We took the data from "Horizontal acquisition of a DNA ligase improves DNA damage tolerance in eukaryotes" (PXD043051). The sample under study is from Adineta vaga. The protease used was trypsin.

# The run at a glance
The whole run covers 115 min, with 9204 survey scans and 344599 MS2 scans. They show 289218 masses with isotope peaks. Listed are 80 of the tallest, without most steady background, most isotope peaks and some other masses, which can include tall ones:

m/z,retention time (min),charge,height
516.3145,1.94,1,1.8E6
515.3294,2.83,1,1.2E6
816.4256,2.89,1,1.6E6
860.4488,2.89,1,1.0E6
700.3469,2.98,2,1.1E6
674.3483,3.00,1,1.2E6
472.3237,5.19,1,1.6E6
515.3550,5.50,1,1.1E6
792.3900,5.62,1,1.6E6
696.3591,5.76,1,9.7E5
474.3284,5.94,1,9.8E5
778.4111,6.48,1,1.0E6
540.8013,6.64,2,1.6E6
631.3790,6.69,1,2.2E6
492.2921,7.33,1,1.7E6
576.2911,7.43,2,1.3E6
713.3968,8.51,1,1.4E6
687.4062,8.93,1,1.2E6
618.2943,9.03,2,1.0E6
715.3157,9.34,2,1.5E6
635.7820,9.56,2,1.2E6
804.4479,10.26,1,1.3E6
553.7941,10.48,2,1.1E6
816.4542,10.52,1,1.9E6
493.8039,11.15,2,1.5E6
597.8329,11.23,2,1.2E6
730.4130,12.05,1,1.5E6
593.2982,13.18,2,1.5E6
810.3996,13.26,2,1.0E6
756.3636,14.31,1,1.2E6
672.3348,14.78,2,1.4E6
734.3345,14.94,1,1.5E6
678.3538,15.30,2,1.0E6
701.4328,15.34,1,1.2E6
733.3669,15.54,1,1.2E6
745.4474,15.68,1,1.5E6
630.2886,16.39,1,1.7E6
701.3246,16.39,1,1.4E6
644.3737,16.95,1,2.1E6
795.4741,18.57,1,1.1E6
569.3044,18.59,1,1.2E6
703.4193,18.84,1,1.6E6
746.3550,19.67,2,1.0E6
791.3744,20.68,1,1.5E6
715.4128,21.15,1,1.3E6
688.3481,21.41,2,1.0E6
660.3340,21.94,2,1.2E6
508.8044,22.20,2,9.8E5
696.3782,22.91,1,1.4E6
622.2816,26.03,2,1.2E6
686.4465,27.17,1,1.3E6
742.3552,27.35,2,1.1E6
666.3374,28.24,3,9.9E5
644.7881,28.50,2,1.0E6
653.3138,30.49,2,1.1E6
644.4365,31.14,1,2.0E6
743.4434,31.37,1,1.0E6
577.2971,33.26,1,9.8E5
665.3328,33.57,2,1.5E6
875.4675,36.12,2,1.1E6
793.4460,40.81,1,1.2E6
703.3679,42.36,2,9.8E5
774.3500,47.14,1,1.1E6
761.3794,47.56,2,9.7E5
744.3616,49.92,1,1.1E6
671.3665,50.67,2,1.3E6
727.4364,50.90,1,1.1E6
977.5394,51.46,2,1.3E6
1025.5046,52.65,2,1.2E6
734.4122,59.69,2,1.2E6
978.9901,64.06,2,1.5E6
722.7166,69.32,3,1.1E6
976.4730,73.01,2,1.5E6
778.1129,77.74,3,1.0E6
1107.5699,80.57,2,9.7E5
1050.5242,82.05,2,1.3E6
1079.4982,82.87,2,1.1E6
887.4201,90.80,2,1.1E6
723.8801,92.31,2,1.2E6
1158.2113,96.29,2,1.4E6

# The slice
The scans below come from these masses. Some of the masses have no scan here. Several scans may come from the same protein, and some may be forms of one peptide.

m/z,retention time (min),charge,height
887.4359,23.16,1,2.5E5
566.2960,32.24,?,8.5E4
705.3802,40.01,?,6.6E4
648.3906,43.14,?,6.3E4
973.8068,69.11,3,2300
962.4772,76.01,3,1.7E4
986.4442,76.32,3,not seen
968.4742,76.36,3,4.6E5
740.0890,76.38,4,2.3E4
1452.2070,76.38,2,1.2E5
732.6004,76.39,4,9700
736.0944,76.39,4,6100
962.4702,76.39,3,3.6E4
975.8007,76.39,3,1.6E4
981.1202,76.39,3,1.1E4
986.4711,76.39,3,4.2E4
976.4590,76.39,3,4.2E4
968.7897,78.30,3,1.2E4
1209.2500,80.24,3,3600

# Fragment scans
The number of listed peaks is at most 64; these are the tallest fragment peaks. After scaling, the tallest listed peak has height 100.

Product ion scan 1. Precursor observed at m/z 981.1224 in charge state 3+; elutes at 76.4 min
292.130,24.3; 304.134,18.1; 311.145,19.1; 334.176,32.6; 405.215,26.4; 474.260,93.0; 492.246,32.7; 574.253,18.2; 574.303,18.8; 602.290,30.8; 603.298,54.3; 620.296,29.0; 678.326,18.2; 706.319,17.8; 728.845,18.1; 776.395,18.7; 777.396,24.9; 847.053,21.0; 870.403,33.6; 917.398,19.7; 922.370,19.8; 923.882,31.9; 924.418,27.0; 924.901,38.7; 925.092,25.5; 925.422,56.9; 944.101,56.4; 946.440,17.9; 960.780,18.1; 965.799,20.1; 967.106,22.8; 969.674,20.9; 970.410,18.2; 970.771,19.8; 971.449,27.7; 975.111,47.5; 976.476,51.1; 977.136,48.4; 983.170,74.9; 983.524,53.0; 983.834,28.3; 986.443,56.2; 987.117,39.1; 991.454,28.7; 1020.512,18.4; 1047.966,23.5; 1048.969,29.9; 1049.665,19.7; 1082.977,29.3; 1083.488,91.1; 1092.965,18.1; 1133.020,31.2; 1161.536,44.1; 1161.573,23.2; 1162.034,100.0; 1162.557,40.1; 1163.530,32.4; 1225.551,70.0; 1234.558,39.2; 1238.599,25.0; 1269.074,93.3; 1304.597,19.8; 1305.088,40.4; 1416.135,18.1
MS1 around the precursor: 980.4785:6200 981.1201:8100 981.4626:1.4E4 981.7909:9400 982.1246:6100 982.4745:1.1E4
Possible identities:
1. IGYASQGVAFVPISGWHGDNMIEPTEK + a calcium ion in place of two protons (+37.947 Da) (site open) (toss-up, 40%)
Explained peaks:
  292.130 int GYA
  334.176 b3
  405.215 b4
  474.260 y4
  492.246 b5
  602.290 b6-H2O
  603.298 y5
  776.395 b8
  924.418 y25³⁺
  924.901 y16²⁺
  975.111 parent-H2O³⁺
  1047.966 b20²⁺
  1083.488 y19²⁺
  1133.020 y20²⁺
  1161.536 y21²⁺
  1162.034 y21²⁺ isotope
  1225.551 y22²⁺
  1234.558 b23²⁺
  1269.074 y23²⁺
  1304.597 y24²⁺
  1305.088 y24²⁺ isotope

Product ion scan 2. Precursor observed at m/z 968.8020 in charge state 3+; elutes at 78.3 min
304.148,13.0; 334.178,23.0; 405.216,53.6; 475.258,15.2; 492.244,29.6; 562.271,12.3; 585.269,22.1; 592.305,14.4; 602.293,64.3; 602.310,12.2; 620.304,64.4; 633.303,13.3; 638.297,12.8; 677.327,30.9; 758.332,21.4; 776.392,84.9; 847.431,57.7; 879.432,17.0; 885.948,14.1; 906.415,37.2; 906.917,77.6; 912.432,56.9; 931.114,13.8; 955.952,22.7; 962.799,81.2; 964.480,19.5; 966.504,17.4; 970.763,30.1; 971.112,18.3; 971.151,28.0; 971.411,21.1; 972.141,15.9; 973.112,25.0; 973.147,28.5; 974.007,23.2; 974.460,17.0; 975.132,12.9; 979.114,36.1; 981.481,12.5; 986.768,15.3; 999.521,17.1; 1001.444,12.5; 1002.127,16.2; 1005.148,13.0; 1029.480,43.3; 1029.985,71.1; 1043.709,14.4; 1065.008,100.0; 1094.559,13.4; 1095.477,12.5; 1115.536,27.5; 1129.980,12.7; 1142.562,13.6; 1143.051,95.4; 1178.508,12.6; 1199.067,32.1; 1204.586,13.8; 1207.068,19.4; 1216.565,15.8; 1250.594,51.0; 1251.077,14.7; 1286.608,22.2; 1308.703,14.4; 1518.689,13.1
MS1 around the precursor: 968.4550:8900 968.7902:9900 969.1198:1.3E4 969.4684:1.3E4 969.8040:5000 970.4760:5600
Possible identities:
1. IGYASQGVAFVPISGWHGDN(+0.98)MIEPTEK (likely, 65%)
Explained peaks:
  334.178 b3
  405.216 b4
  492.244 b5
  592.305 a6
  602.293 b6-H2O
  620.304 b6
  677.327 b7
  776.392 b8
  847.431 b9
  885.948 b17²⁺
  906.415 y16²⁺
  906.917 y16²⁺ isotope
  955.952 y17²⁺
  962.799 parent-H2O³⁺
  1029.480 b20²⁺
  1029.985 b20²⁺ isotope
  1065.008 y19²⁺
  1142.562 b22-H2O²⁺
  1143.051 y21²⁺
  1207.068 y22²⁺
  1250.594 y23²⁺

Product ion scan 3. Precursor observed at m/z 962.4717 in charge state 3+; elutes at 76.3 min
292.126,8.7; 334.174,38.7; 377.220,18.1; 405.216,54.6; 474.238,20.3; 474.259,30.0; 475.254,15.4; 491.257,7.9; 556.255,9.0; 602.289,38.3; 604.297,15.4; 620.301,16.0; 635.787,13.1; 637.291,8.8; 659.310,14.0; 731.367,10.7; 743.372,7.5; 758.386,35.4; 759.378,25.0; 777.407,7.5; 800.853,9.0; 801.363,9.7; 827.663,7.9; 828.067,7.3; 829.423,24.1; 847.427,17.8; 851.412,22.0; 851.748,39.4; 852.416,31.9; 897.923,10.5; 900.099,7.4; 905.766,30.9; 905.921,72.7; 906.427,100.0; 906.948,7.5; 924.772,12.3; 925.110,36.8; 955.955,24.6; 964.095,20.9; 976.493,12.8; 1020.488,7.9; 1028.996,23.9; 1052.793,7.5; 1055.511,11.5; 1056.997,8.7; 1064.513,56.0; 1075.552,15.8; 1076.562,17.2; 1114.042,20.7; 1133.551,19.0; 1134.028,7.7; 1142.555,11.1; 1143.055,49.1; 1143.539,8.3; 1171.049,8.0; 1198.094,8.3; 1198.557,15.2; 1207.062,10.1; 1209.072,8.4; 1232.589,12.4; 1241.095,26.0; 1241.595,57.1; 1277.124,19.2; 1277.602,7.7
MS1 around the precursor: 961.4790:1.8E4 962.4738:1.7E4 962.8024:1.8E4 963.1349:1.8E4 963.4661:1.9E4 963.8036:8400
Possible identities:
1. IGYAS(-18.01)QGVAFVPISGWHGDNMIEPTEK (toss-up, 60%)
Explained peaks:
  334.174 b3
  377.220 a4
  405.216 b4
  474.238 b5
  474.259 y4
  602.289 b6
  635.787 y11²⁺
  659.310 b7
  758.386 b8
  800.853 y14²⁺
  829.423 b9
  847.427 y7
  851.412 y24³⁺
  851.748 y24³⁺ isotope
  905.766 y25³⁺
  905.921 y16²⁺
  906.427 y16²⁺ isotope
  924.772 y26³⁺
  925.110 y26³⁺ isotope
  976.493 b10
  1020.488 y18-NH3²⁺
  1028.996 y18²⁺
  1055.511 y19-H2O²⁺
  1064.513 y19²⁺
  1075.552 b11
  1076.562 b11 isotope
  1114.042 y20²⁺
  1133.551 b22-NH3²⁺
  1134.028 y21-NH3²⁺
  1142.555 y21²⁺
  1198.094 y22-NH3²⁺
  1232.589 y23-NH3²⁺
  1241.095 y23²⁺
  1241.595 y23²⁺ isotope

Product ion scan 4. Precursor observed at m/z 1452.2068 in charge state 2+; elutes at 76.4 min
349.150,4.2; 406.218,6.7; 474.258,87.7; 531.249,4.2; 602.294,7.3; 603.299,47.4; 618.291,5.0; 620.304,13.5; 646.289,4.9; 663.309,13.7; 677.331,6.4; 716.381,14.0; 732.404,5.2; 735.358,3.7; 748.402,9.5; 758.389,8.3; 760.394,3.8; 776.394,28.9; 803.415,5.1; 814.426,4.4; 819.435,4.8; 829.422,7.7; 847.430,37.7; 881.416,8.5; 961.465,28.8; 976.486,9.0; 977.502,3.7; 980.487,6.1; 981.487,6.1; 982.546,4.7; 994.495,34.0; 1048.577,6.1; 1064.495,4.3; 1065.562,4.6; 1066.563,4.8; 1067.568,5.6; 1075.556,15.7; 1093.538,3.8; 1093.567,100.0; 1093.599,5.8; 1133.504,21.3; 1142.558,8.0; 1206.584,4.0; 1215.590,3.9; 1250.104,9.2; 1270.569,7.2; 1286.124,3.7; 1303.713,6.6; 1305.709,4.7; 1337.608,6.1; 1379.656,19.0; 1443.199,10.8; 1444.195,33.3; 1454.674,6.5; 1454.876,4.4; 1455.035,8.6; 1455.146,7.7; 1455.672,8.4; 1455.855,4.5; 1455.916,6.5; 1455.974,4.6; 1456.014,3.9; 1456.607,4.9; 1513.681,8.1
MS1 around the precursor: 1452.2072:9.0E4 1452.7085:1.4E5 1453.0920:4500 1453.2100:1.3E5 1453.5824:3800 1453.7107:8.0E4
Possible identities:
1. IGYASQGVAFVPISGWHGDNMIEPTEK (near certain, 98%)
Explained peaks:
  474.258 y4
  602.294 b6-H2O
  603.299 y5
  620.304 b6
  677.331 b7
  716.381 y6
  748.402 a8
  758.389 b8-H2O
  776.394 b8
  819.435 a9
  829.422 b9-H2O
  847.430 b9
  961.465 y8
  976.486 b10-H2O
  994.495 b10
  1075.556 b11-H2O
  1093.567 b11
  1133.504 y10
  1142.558 y21²⁺
  1206.584 y22²⁺
  1215.590 b23²⁺
  1250.104 y23²⁺
  1270.569 y11
  1303.713 b13
  1443.199 parent-H2O²⁺
  1513.681 y13

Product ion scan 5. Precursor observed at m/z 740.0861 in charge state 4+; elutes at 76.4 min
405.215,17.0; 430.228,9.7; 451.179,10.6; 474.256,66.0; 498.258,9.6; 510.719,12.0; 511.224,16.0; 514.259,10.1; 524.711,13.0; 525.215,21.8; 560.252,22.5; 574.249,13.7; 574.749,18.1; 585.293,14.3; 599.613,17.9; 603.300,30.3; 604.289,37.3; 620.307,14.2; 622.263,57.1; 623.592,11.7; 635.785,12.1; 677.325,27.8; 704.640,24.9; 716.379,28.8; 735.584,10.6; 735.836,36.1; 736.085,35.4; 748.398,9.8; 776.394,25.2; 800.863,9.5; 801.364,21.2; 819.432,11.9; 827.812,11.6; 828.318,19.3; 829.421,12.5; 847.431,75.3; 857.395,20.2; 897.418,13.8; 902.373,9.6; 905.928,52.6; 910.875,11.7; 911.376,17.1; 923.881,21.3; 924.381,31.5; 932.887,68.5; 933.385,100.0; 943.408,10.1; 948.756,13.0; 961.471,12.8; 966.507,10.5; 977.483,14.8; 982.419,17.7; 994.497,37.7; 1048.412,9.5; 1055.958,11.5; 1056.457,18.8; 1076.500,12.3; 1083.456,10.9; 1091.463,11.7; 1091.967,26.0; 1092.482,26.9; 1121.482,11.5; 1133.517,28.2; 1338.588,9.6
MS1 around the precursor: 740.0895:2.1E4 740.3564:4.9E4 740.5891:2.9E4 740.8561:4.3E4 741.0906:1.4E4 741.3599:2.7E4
Possible identities:
1. IGYASQGVAFVPISGWHGDNM(+15.99)IEPTEK and a calcium ion in place of two protons (+37.947 Da), position not fixed by the fragments (long shot, 25%)
2. IGYASQGVAFVPISGWH(+15.99)GDNMIEPTEK, carrying a calcium ion in place of two protons (+37.947 Da) at an undetermined site (long shot, 5%)
3. IGYASQGVAFVPISGW(+15.99)HGDNMIEPTEK with a calcium ion in place of two protons (+37.947 Da); the site is not settled (long shot, 5%)
Too few site-determining ions to place the modification firmly.
Explained peaks (best match):
  405.215 b4
  474.256 y4
  585.293 y5-H2O
  603.300 y5
  620.307 b6
  622.263 y16³⁺
  677.325 b7
  716.379 y6
  735.584 parent-H2O⁴⁺
  735.836 parent-NH3⁴⁺
  736.085 parent-NH3⁴⁺ isotope
  748.398 a8
  776.394 b8
  819.432 a9
  827.812 y14²⁺
  828.318 y14²⁺ isotope
  829.421 b9-H2O
  847.431 b9
  923.881 y16-H2O²⁺
  924.381 y16-NH3²⁺
  932.887 y16²⁺
  933.385 y16²⁺ isotope
  948.756 y26³⁺
  966.507 a10
  977.483 b10-NH3
  982.419 y17²⁺
  994.497 b10
  1055.958 y18²⁺
  1056.457 y18²⁺ isotope
  1091.463 y19²⁺
  1091.967 y19²⁺ isotope
  1121.482 b21²⁺

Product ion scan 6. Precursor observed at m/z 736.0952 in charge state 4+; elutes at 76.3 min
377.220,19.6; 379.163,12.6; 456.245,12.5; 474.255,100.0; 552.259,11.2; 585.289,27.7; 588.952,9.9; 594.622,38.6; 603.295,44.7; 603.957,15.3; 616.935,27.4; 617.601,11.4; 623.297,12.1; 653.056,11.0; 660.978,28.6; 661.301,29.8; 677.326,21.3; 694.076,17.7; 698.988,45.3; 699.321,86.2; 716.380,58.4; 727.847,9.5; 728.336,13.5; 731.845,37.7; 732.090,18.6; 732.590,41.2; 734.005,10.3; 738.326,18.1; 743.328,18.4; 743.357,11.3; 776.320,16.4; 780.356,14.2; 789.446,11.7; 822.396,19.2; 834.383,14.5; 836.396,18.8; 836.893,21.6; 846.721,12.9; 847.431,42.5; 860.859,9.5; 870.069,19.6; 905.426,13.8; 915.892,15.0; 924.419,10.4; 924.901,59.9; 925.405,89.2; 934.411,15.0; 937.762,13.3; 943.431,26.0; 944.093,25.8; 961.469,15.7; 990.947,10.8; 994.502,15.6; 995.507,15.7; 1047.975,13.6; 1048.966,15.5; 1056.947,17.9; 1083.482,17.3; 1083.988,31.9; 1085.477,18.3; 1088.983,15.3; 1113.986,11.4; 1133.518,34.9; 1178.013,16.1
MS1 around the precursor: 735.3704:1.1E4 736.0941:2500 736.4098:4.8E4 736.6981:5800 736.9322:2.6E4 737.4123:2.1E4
Against scan 4, the neutral mass is about 37.95 Da heavier. Shared peaks include scan 4's b7, b9, b10, y4, y5, y6 and y8.
Possible identities:
1. IGYASQGVAFVPISGWHGDNMIEPTEK, carrying a potassium ion in place of a proton (+37.956 Da) at an undetermined site (very likely, 90%)
Explained peaks:
  379.163 int GYAS
  456.245 y4-H2O
  474.255 y4
  585.289 y5-H2O
  603.295 y5
  616.935 y16³⁺
  677.326 b7
  698.988 y18³⁺
  699.321 y18³⁺ isotope
  716.380 y6
  731.845 parent-NH3⁴⁺
  732.090 parent-NH3⁴⁺ isotope
  776.320 y13²⁺
  847.431 b9
  870.069 y24³⁺
  915.892 y16-H2O²⁺
  924.419 y25³⁺
  924.901 y16²⁺
  925.405 y16²⁺ isotope
  943.431 y26³⁺
  961.469 y8
  990.947 b19²⁺
  994.502 b10
  995.507 b10 isotope
  1047.975 b20²⁺
  1083.482 y19²⁺
  1083.988 y19²⁺ isotope

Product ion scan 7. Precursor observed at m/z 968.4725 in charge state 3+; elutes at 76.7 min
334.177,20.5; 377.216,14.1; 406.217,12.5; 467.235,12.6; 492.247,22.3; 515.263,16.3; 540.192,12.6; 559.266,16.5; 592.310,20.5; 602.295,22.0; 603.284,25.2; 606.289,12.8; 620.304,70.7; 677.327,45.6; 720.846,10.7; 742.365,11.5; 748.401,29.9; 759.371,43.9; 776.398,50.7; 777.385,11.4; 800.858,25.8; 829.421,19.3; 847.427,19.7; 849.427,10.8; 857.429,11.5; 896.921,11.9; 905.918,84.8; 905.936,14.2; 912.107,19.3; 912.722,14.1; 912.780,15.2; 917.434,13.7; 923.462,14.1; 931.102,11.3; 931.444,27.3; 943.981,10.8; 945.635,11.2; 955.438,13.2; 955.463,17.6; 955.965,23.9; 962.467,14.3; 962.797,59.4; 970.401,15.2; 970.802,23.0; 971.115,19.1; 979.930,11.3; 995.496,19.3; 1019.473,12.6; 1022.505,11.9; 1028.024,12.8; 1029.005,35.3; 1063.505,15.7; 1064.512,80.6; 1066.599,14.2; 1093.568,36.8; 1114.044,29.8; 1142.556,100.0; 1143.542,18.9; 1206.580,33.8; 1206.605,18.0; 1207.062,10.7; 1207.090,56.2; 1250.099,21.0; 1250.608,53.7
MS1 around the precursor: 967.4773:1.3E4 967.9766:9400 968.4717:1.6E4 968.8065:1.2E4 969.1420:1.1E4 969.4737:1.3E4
Same neutral mass as scan 4, in a different charge state and at about the same time. Shared peaks include scan 4's b6, b7, b8, b9, b11, y21²⁺, y22²⁺ and y23²⁺.
Possible identities:
1. IGYASQGVAFVPISGWHGDNMIEPTEK (very likely, 90%)
Explained peaks:
  334.177 b3
  492.247 b5
  592.310 a6
  602.295 b6-H2O
  603.284 b6-NH3
  620.304 b6
  677.327 b7
  748.401 a8
  759.371 b8-NH3
  776.398 b8
  800.858 y14²⁺
  829.421 b9-H2O
  847.427 b9
  896.921 y16-H2O²⁺
  905.918 y16²⁺
  905.936 b18-NH3²⁺
  955.463 y17²⁺
  955.965 y17²⁺ isotope
  962.467 parent-H2O³⁺
  962.797 parent-NH3³⁺
  1029.005 b20²⁺
  1064.512 y19²⁺
  1093.568 b11
  1114.044 y20²⁺
  1142.556 y21²⁺
  1206.580 y22²⁺
  1207.062 b23-NH3²⁺
  1207.090 y22²⁺ isotope
  1250.099 y23²⁺
  1250.608 y23²⁺ isotope

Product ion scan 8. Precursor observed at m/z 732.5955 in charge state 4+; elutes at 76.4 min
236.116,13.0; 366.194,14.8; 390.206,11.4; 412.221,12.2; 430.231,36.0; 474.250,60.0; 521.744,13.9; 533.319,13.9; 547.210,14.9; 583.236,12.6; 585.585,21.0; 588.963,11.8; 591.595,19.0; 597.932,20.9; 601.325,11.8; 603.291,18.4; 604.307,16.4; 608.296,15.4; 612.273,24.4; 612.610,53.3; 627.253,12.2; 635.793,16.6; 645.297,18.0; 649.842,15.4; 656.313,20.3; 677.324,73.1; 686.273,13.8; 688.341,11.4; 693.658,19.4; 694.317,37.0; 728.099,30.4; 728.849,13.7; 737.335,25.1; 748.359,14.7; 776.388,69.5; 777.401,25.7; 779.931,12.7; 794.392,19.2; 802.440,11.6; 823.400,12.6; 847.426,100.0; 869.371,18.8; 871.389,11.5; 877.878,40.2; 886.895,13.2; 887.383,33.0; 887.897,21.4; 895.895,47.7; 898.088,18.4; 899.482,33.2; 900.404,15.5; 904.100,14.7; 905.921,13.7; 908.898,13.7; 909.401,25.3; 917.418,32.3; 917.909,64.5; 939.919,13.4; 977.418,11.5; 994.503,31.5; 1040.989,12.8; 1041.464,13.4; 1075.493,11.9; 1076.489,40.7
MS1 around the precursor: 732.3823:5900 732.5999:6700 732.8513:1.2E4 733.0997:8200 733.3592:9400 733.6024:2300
Possible identities:
1. IGYASQGVAFVPISGWHGDNMIEPTEK, carrying an aluminium ion in place of three protons (+23.958 Da) at an undetermined site (toss-up, 40%)
Explained peaks:
  474.250 y4
  603.291 y5
  612.273 y16³⁺
  612.610 y16³⁺ isotope
  645.297 y17³⁺
  677.324 b7
  694.317 y18³⁺
  728.099 parent-H2O⁴⁺
  776.388 b8
  847.426 b9
  869.371 y15²⁺
  908.898 y16-H2O²⁺
  909.401 y16-NH3²⁺
  917.909 y16²⁺
  994.503 b10
  1040.989 b20²⁺
  1076.489 y19²⁺

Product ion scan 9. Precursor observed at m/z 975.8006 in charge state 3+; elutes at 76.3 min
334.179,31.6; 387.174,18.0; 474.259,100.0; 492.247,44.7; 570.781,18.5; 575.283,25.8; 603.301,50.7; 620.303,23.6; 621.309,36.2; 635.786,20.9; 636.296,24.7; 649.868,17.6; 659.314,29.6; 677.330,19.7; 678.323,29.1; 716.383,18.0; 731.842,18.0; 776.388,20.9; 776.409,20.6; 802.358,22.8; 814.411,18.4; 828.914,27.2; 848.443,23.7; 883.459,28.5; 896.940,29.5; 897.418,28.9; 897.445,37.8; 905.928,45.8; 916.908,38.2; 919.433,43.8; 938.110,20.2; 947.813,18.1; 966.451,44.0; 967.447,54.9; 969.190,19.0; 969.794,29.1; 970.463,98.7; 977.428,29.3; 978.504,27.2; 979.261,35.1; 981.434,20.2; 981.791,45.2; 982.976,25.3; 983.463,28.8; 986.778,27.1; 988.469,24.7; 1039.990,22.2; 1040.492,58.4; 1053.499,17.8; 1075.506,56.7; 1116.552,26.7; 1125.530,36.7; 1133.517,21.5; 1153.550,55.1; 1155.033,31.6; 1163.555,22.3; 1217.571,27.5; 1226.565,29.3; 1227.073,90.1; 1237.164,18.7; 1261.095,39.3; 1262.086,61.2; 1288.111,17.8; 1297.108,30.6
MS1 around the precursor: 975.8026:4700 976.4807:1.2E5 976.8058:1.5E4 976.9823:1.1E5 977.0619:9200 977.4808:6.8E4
Possible identities: unassigned

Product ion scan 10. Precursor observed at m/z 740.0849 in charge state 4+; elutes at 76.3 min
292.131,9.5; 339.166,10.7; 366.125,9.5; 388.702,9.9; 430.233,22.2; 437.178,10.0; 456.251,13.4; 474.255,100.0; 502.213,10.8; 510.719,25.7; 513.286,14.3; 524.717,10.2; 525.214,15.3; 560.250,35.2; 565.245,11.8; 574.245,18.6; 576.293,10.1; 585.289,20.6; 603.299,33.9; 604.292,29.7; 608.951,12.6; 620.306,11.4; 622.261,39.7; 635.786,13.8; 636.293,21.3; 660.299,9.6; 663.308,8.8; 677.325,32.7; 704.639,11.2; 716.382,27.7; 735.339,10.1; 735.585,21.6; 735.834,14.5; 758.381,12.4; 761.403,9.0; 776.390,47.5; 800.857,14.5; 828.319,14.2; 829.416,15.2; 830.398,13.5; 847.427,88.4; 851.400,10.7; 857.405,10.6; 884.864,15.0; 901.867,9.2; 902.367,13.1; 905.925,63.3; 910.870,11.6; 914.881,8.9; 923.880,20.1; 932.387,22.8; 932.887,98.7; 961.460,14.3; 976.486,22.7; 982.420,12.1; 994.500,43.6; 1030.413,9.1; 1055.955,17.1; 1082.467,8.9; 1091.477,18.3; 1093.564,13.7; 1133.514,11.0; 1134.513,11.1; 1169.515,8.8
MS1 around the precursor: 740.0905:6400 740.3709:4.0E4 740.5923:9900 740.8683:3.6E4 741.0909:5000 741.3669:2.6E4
Possible identities:
1. IGYASQGVAFVPISGWHGDNM(+15.99)IEPTEK + a calcium ion in place of two protons (+37.947 Da) (site open) (long shot, 25%)
2. IGYASQGVAFVPISGWH(+15.99)GDNMIEPTEK plus a calcium ion in place of two protons (+37.947 Da), site not determined (long shot, 5%)
3. IGYASQGVAFVP(+15.99)ISGWHGDNMIEPTEK, carrying a calcium ion in place of two protons (+37.947 Da) at an undetermined site (long shot, 5%)
4. IGYASQGVAFVPISGW(+15.99)HGDNMIEPTEK with a calcium ion in place of two protons (+37.947 Da); the site is not settled (long shot, 5%)
Too few site-determining ions to place the modification firmly.
Explained peaks (best match):
  456.251 y4-H2O
  474.255 y4
  585.289 y5-H2O
  603.299 y5
  620.306 b6
  622.261 y16³⁺
  660.299 b7-NH3
  677.325 b7
  716.382 y6
  735.585 parent-H2O⁴⁺
  735.834 parent-NH3⁴⁺
  758.381 b8-H2O
  776.390 b8
  829.416 b9-H2O
  830.398 b9-NH3
  847.427 b9
  923.880 y16-H2O²⁺
  932.887 y16²⁺
  976.486 b10-H2O
  982.420 y17²⁺
  994.500 b10
  1055.955 y18²⁺
  1082.467 y19-H2O²⁺
  1091.477 y19²⁺
  1093.564 b11
  1169.515 y21²⁺

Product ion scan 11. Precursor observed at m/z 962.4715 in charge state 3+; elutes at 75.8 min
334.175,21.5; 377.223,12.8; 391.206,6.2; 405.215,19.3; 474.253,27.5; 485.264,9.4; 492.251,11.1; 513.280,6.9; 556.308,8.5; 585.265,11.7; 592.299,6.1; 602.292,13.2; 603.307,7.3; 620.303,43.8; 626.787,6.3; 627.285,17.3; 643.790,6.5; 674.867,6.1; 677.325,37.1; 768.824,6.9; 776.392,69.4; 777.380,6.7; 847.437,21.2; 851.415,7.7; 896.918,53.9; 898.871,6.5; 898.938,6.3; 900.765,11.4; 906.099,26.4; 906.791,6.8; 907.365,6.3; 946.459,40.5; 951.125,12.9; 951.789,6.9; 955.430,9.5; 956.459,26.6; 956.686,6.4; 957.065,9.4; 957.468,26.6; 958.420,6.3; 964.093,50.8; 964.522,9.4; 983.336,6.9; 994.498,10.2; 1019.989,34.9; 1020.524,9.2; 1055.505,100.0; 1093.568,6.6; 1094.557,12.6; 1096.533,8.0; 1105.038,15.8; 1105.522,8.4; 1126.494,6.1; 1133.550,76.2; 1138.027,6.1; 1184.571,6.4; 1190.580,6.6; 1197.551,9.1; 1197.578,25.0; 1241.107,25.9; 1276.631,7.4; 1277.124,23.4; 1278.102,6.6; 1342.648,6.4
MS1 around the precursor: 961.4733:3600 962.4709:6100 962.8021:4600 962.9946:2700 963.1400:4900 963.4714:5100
Relative to scan 7, the neutral mass is about 18.00 Da lighter. Shared peaks include scan 7's b3, b5, b6, b7, b8, b9 and b11. Shifted by that mass, divided by the ion's charge: that scan's b20²⁺ to 1019.989, y16²⁺ to 896.918, y17²⁺ to 946.459, y19²⁺ to 1055.505, y20²⁺ to 1105.038.
Possible identities:
1. IGYASQGVAFVPISGWHGD(-18.01)NMIEPTEK (toss-up, 55%)
2. IGYASQGVAFVPIS(-18.01)GWHGDNMIEPTEK (long shot, 15%)
3. IGYASQGVAFVPISGWHGDNMIE(-18.01)PTEK (long shot, 10%)
Too few site-determining ions to place the modification firmly.
Explained peaks (best match):
  334.175 b3
  405.215 b4
  474.253 y4
  492.251 b5
  602.292 b6-H2O
  620.303 b6
  626.787 y11²⁺
  677.325 b7
  776.392 b8
  847.437 b9
  851.415 y24³⁺
  896.918 y16²⁺
  946.459 y17²⁺
  956.459 parent-H2O³⁺
  994.498 b10
  1019.989 b20²⁺
  1055.505 y19²⁺
  1093.568 b11
  1096.533 y20-NH3²⁺
  1105.038 y20²⁺
  1133.550 y21²⁺
  1197.578 y22²⁺
  1241.107 y23²⁺
  1276.631 y24²⁺

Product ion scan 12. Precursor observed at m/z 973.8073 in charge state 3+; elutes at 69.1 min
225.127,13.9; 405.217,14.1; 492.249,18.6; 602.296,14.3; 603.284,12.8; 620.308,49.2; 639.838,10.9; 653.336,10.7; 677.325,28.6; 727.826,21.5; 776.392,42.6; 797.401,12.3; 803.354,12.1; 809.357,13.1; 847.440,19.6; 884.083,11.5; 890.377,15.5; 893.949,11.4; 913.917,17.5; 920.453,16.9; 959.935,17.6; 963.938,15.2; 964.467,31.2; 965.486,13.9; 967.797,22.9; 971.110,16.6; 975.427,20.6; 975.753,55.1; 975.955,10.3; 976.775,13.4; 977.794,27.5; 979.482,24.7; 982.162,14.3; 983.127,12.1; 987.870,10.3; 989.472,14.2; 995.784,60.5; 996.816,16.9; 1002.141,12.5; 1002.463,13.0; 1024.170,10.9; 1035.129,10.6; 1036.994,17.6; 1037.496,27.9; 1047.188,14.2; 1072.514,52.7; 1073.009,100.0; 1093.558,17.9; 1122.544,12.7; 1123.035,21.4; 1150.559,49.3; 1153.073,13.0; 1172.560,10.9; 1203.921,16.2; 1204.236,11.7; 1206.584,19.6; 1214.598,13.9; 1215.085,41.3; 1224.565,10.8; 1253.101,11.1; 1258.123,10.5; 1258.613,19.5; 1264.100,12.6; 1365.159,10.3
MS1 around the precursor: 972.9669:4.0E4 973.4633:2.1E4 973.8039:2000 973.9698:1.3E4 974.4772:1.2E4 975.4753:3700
Relative to scan 4, this peptide measures about 16.00 Da heavier. Shared peaks include scan 4's b6, b7, b8, b9 and b11. Moved by the same mass, divided by the ion's charge: scan 4's y21²⁺ to 1150.559, y22²⁺ to 1214.598, y23²⁺ to 1258.123.
Possible identities:
1. IGYASQGVAFVPISGWHGDNM(+15.99)IEPTEK (very likely, 90%)
Explained peaks:
  405.217 b4
  492.249 b5
  602.296 b6-H2O
  603.284 b6-NH3
  620.308 b6
  677.325 b7
  727.826 y12-H2O²⁺
  776.392 b8
  847.440 b9
  913.917 y16²⁺
  967.797 parent-H2O³⁺
  1036.994 y18²⁺
  1037.496 y18²⁺ isotope
  1072.514 y19²⁺
  1073.009 y19²⁺ isotope
  1093.558 b11
  1150.559 y21²⁺
  1214.598 y22²⁺
  1215.085 b23-NH3²⁺
  1258.123 y23²⁺

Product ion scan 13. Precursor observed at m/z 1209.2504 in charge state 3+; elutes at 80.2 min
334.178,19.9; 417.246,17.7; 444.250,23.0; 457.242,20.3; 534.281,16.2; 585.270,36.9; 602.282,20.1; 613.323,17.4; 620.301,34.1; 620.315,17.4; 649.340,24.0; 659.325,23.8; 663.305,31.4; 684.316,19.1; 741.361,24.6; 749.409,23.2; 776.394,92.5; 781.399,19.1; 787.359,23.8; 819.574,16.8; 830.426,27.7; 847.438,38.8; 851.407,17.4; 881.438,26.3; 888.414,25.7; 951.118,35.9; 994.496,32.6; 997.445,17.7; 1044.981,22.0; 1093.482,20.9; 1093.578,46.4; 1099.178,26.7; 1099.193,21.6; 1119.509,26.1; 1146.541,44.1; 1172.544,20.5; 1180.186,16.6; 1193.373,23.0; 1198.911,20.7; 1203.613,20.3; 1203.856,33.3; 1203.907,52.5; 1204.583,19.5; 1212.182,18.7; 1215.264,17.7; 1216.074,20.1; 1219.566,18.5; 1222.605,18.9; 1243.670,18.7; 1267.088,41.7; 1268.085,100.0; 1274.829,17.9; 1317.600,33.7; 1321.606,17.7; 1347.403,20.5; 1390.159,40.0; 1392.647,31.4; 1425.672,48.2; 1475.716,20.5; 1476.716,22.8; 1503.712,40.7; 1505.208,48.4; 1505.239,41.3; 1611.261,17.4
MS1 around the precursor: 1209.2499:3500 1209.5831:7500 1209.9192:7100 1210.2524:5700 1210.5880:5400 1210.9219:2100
Possible identities:
1. IGYASQGVAFVPISGWHGDN(+0.98)MIEPTEKM(+15.99)PWYK (long shot, 35%)
2. IGYASQGVAFVPISGWHGDN(+0.98)M(+15.99)IEPTEKMPWYK (long shot, 10%)
3. IGYASQGVAFVPISGWHGDN(+0.98)MIEPTEKMP(+15.99)WYK (long shot, 5%)
4. IGYASQGVAFVPISGWHGDN(+0.98)MIEPTEKMPW(+15.99)YK (long shot, 5%)
Too few site-determining ions to place the modification firmly.
Explained peaks (best match):
  334.178 b3
  620.301 b6
  659.325 b7-H2O
  776.394 b8
  847.438 b9
  851.407 y6-NH3
  994.496 b10
  1093.578 b11
  1216.074 b23²⁺
  1267.088 y21²⁺
  1390.159 y23²⁺
  1425.672 y24²⁺
  1503.712 y26²⁺
  1611.261 y28²⁺

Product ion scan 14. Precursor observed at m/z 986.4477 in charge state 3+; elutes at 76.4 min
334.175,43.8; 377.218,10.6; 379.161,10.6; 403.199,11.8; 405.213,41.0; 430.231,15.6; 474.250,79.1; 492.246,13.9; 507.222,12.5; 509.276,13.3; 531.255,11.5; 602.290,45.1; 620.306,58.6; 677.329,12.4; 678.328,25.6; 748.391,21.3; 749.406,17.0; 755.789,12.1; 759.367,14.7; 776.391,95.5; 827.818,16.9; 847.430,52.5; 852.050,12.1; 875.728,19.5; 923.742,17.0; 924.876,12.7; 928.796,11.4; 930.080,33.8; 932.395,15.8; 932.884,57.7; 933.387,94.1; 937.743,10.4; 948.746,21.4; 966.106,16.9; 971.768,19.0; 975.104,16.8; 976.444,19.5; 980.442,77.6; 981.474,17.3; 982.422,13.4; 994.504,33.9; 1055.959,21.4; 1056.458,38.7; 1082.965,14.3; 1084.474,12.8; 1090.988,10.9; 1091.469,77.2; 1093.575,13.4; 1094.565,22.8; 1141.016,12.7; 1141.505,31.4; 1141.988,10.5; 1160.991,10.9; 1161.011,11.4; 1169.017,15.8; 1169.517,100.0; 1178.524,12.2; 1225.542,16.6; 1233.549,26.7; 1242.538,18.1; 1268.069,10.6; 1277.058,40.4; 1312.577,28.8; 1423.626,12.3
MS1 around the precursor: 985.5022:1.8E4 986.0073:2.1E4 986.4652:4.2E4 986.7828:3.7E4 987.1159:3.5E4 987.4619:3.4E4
Possible identities:
1. IGYASQGVAFVPISGWHGDNM(+15.99)IEPTEK plus a calcium ion in place of two protons (+37.947 Da), site not determined (long shot, 35%)
Explained peaks:
  334.175 b3
  377.218 a4
  379.161 int GYAS
  405.213 b4
  474.250 y4
  492.246 b5
  602.290 b6-H2O
  620.306 b6
  677.329 b7
  678.328 int PISGWH
  748.391 a8
  755.789 y12²⁺
  759.367 b8-NH3
  776.391 b8
  827.818 y14²⁺
  847.430 b9
  932.884 y16²⁺
  933.387 y16²⁺ isotope
  980.442 parent-H2O³⁺
  982.422 y17²⁺
  994.504 b10
  1055.959 y18²⁺
  1056.458 y18²⁺ isotope
  1082.965 y19-NH3²⁺
  1091.469 y19²⁺
  1093.575 b11
  1141.016 y20²⁺
  1161.011 y21-NH3²⁺
  1169.017 b22-H2O²⁺
  1169.517 y21²⁺
  1233.549 y22²⁺
  1242.538 b23²⁺
  1268.069 y23-H2O²⁺
  1277.058 y23²⁺
  1312.577 y24²⁺

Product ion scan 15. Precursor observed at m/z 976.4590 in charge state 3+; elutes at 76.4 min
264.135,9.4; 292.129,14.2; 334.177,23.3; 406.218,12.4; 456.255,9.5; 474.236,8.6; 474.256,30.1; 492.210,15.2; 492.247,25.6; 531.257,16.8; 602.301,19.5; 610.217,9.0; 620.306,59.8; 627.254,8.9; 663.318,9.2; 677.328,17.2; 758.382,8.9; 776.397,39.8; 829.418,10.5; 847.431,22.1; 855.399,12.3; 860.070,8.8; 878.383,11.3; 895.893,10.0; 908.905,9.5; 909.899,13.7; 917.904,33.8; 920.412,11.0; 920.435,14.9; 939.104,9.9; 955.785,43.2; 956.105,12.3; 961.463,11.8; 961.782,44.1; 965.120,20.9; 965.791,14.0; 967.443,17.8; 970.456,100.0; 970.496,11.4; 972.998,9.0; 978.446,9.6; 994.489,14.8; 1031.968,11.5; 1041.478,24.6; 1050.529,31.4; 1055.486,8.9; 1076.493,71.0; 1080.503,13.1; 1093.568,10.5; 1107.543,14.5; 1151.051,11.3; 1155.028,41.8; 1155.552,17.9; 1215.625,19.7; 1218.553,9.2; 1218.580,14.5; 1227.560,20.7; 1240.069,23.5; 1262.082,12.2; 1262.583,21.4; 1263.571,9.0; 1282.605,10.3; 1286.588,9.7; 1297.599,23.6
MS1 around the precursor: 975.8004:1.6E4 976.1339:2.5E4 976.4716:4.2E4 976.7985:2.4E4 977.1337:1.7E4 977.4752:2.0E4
Possible identities:
1. IGYASQGVAFVPISGWHGDNMIEPTEK plus an aluminium ion in place of three protons (+23.958 Da), site not determined (toss-up, 40%)
Explained peaks:
  292.129 int GYA
  334.177 b3
  474.236 b5-H2O
  474.256 y4
  492.247 b5
  602.301 b6-H2O
  620.306 b6
  677.328 b7
  758.382 b8-H2O
  776.397 b8
  829.418 b9-H2O
  847.431 b9
  908.905 y16-H2O²⁺
  917.904 y16²⁺
  961.463 y8
  967.443 y17²⁺
  970.456 parent-H2O³⁺
  994.489 b10
  1031.968 b20-H2O²⁺
  1076.493 y19²⁺
  1093.568 b11
  1218.553 y22²⁺
  1227.560 b23²⁺
  1262.082 y23²⁺
  1262.583 y23²⁺ isotope
  1297.599 y24²⁺

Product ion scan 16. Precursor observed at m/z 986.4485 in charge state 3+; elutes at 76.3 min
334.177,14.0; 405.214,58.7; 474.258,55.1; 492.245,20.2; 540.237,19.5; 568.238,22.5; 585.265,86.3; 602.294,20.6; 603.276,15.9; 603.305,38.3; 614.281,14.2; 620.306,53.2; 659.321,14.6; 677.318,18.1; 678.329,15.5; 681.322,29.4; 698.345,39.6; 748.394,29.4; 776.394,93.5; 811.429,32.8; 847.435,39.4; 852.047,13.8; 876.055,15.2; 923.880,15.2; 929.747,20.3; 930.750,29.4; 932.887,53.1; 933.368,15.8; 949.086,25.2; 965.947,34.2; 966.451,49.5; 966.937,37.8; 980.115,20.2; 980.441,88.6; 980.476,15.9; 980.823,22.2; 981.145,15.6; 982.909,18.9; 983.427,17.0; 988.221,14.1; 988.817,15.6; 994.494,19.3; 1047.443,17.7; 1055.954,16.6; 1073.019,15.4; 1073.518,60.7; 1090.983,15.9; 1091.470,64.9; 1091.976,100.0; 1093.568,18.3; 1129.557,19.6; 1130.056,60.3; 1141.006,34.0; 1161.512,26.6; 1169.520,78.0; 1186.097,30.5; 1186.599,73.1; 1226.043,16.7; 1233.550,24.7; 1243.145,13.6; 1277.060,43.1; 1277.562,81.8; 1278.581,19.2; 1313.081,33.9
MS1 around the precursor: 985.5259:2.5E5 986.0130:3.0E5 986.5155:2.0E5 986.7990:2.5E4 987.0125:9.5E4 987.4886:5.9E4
Possible identities:
1. IGYASQGVAFVPISGWHGDNM(+15.99)IEPTEK plus a calcium ion in place of two protons (+37.947 Da), site not determined (long shot, 35%)
Explained peaks:
  334.177 b3
  405.214 b4
  474.258 y4
  492.245 b5
  602.294 b6-H2O
  603.276 b6-NH3
  603.305 y5
  620.306 b6
  659.321 b7-H2O
  677.318 b7
  678.329 int PISGWH
  748.394 a8
  776.394 b8
  847.435 b9
  923.880 y16-H2O²⁺
  929.747 y25³⁺
  932.887 y16²⁺
  980.441 parent-H2O³⁺
  994.494 b10
  1047.443 y18-NH3²⁺
  1055.954 y18²⁺
  1091.470 y19²⁺
  1091.976 y19²⁺ isotope
  1093.568 b11
  1141.006 y20²⁺
  1169.520 y21²⁺
  1233.550 y22²⁺
  1277.060 y23²⁺
  1277.562 y23²⁺ isotope

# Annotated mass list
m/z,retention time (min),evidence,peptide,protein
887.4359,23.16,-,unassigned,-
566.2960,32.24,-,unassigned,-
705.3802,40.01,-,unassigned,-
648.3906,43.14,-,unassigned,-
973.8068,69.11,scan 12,IGYASQGVAFVPISGWHGDNM(+15.99)IEPTEK,Elongation factor 1-alpha (A0A815LK59)
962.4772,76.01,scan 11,IGYASQGVAFVPISGWHGD(-18.01)NMIEPTEK (uncertain),"Elongation factor 1-alpha (A0A815LK59), if the peptide is right"
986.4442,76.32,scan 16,"IGYASQGVAFVPISGWHGDNM(+15.99)IEPTEK, carrying a calcium ion in place of two protons (+37.947 Da) at an undetermined site (only a guess)","Elongation factor 1-alpha (A0A815LK59), if the peptide is right"
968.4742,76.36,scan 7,IGYASQGVAFVPISGWHGDNMIEPTEK,Elongation factor 1-alpha (A0A815LK59)
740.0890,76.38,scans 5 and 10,"IGYASQGVAFVPISGWHGDNM(+15.99)IEPTEK, carrying a calcium ion in place of two protons (+37.947 Da) at an undetermined site (only a guess)","Elongation factor 1-alpha (A0A815LK59), if the peptide is right"
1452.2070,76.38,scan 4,IGYASQGVAFVPISGWHGDNMIEPTEK,Elongation factor 1-alpha (A0A815LK59)
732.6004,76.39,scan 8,"IGYASQGVAFVPISGWHGDNMIEPTEK, carrying an aluminium ion in place of three protons (+23.958 Da) at an undetermined site (only a guess)","Elongation factor 1-alpha (A0A815LK59), if the peptide is right"
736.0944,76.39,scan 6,"IGYASQGVAFVPISGWHGDNMIEPTEK, carrying a potassium ion in place of a proton (+37.956 Da) at an undetermined site",Elongation factor 1-alpha (A0A815LK59)
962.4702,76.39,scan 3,IGYAS(-18.01)QGVAFVPISGWHGDNMIEPTEK (uncertain),"Elongation factor 1-alpha (A0A815LK59), if the peptide is right"
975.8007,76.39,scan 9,unassigned,-
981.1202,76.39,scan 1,"IGYASQGVAFVPISGWHGDNMIEPTEK and a calcium ion in place of two protons (+37.947 Da), position not fixed by the fragments (only a guess)","Elongation factor 1-alpha (A0A815LK59), if the peptide is right"
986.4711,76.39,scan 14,IGYASQGVAFVPISGWHGDNM(+15.99)IEPTEK with a calcium ion in place of two protons (+37.947 Da); the site is not settled (only a guess),"Elongation factor 1-alpha (A0A815LK59), if the peptide is right"
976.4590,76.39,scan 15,IGYASQGVAFVPISGWHGDNMIEPTEK with an aluminium ion in place of three protons (+23.958 Da); the site is not settled (only a guess),"Elongation factor 1-alpha (A0A815LK59), if the peptide is right"
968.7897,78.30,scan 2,IGYASQGVAFVPISGWHGDN(+0.98)MIEPTEK (uncertain),"Elongation factor 1-alpha (A0A815LK59), if the peptide is right"
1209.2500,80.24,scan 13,IGYASQGVAFVPISGWHGDN(+0.98)MIEPTEKM(+15.99)PWYK (only a guess),"Elongation factor 1-alpha (A0A815LK59), if the peptide is right"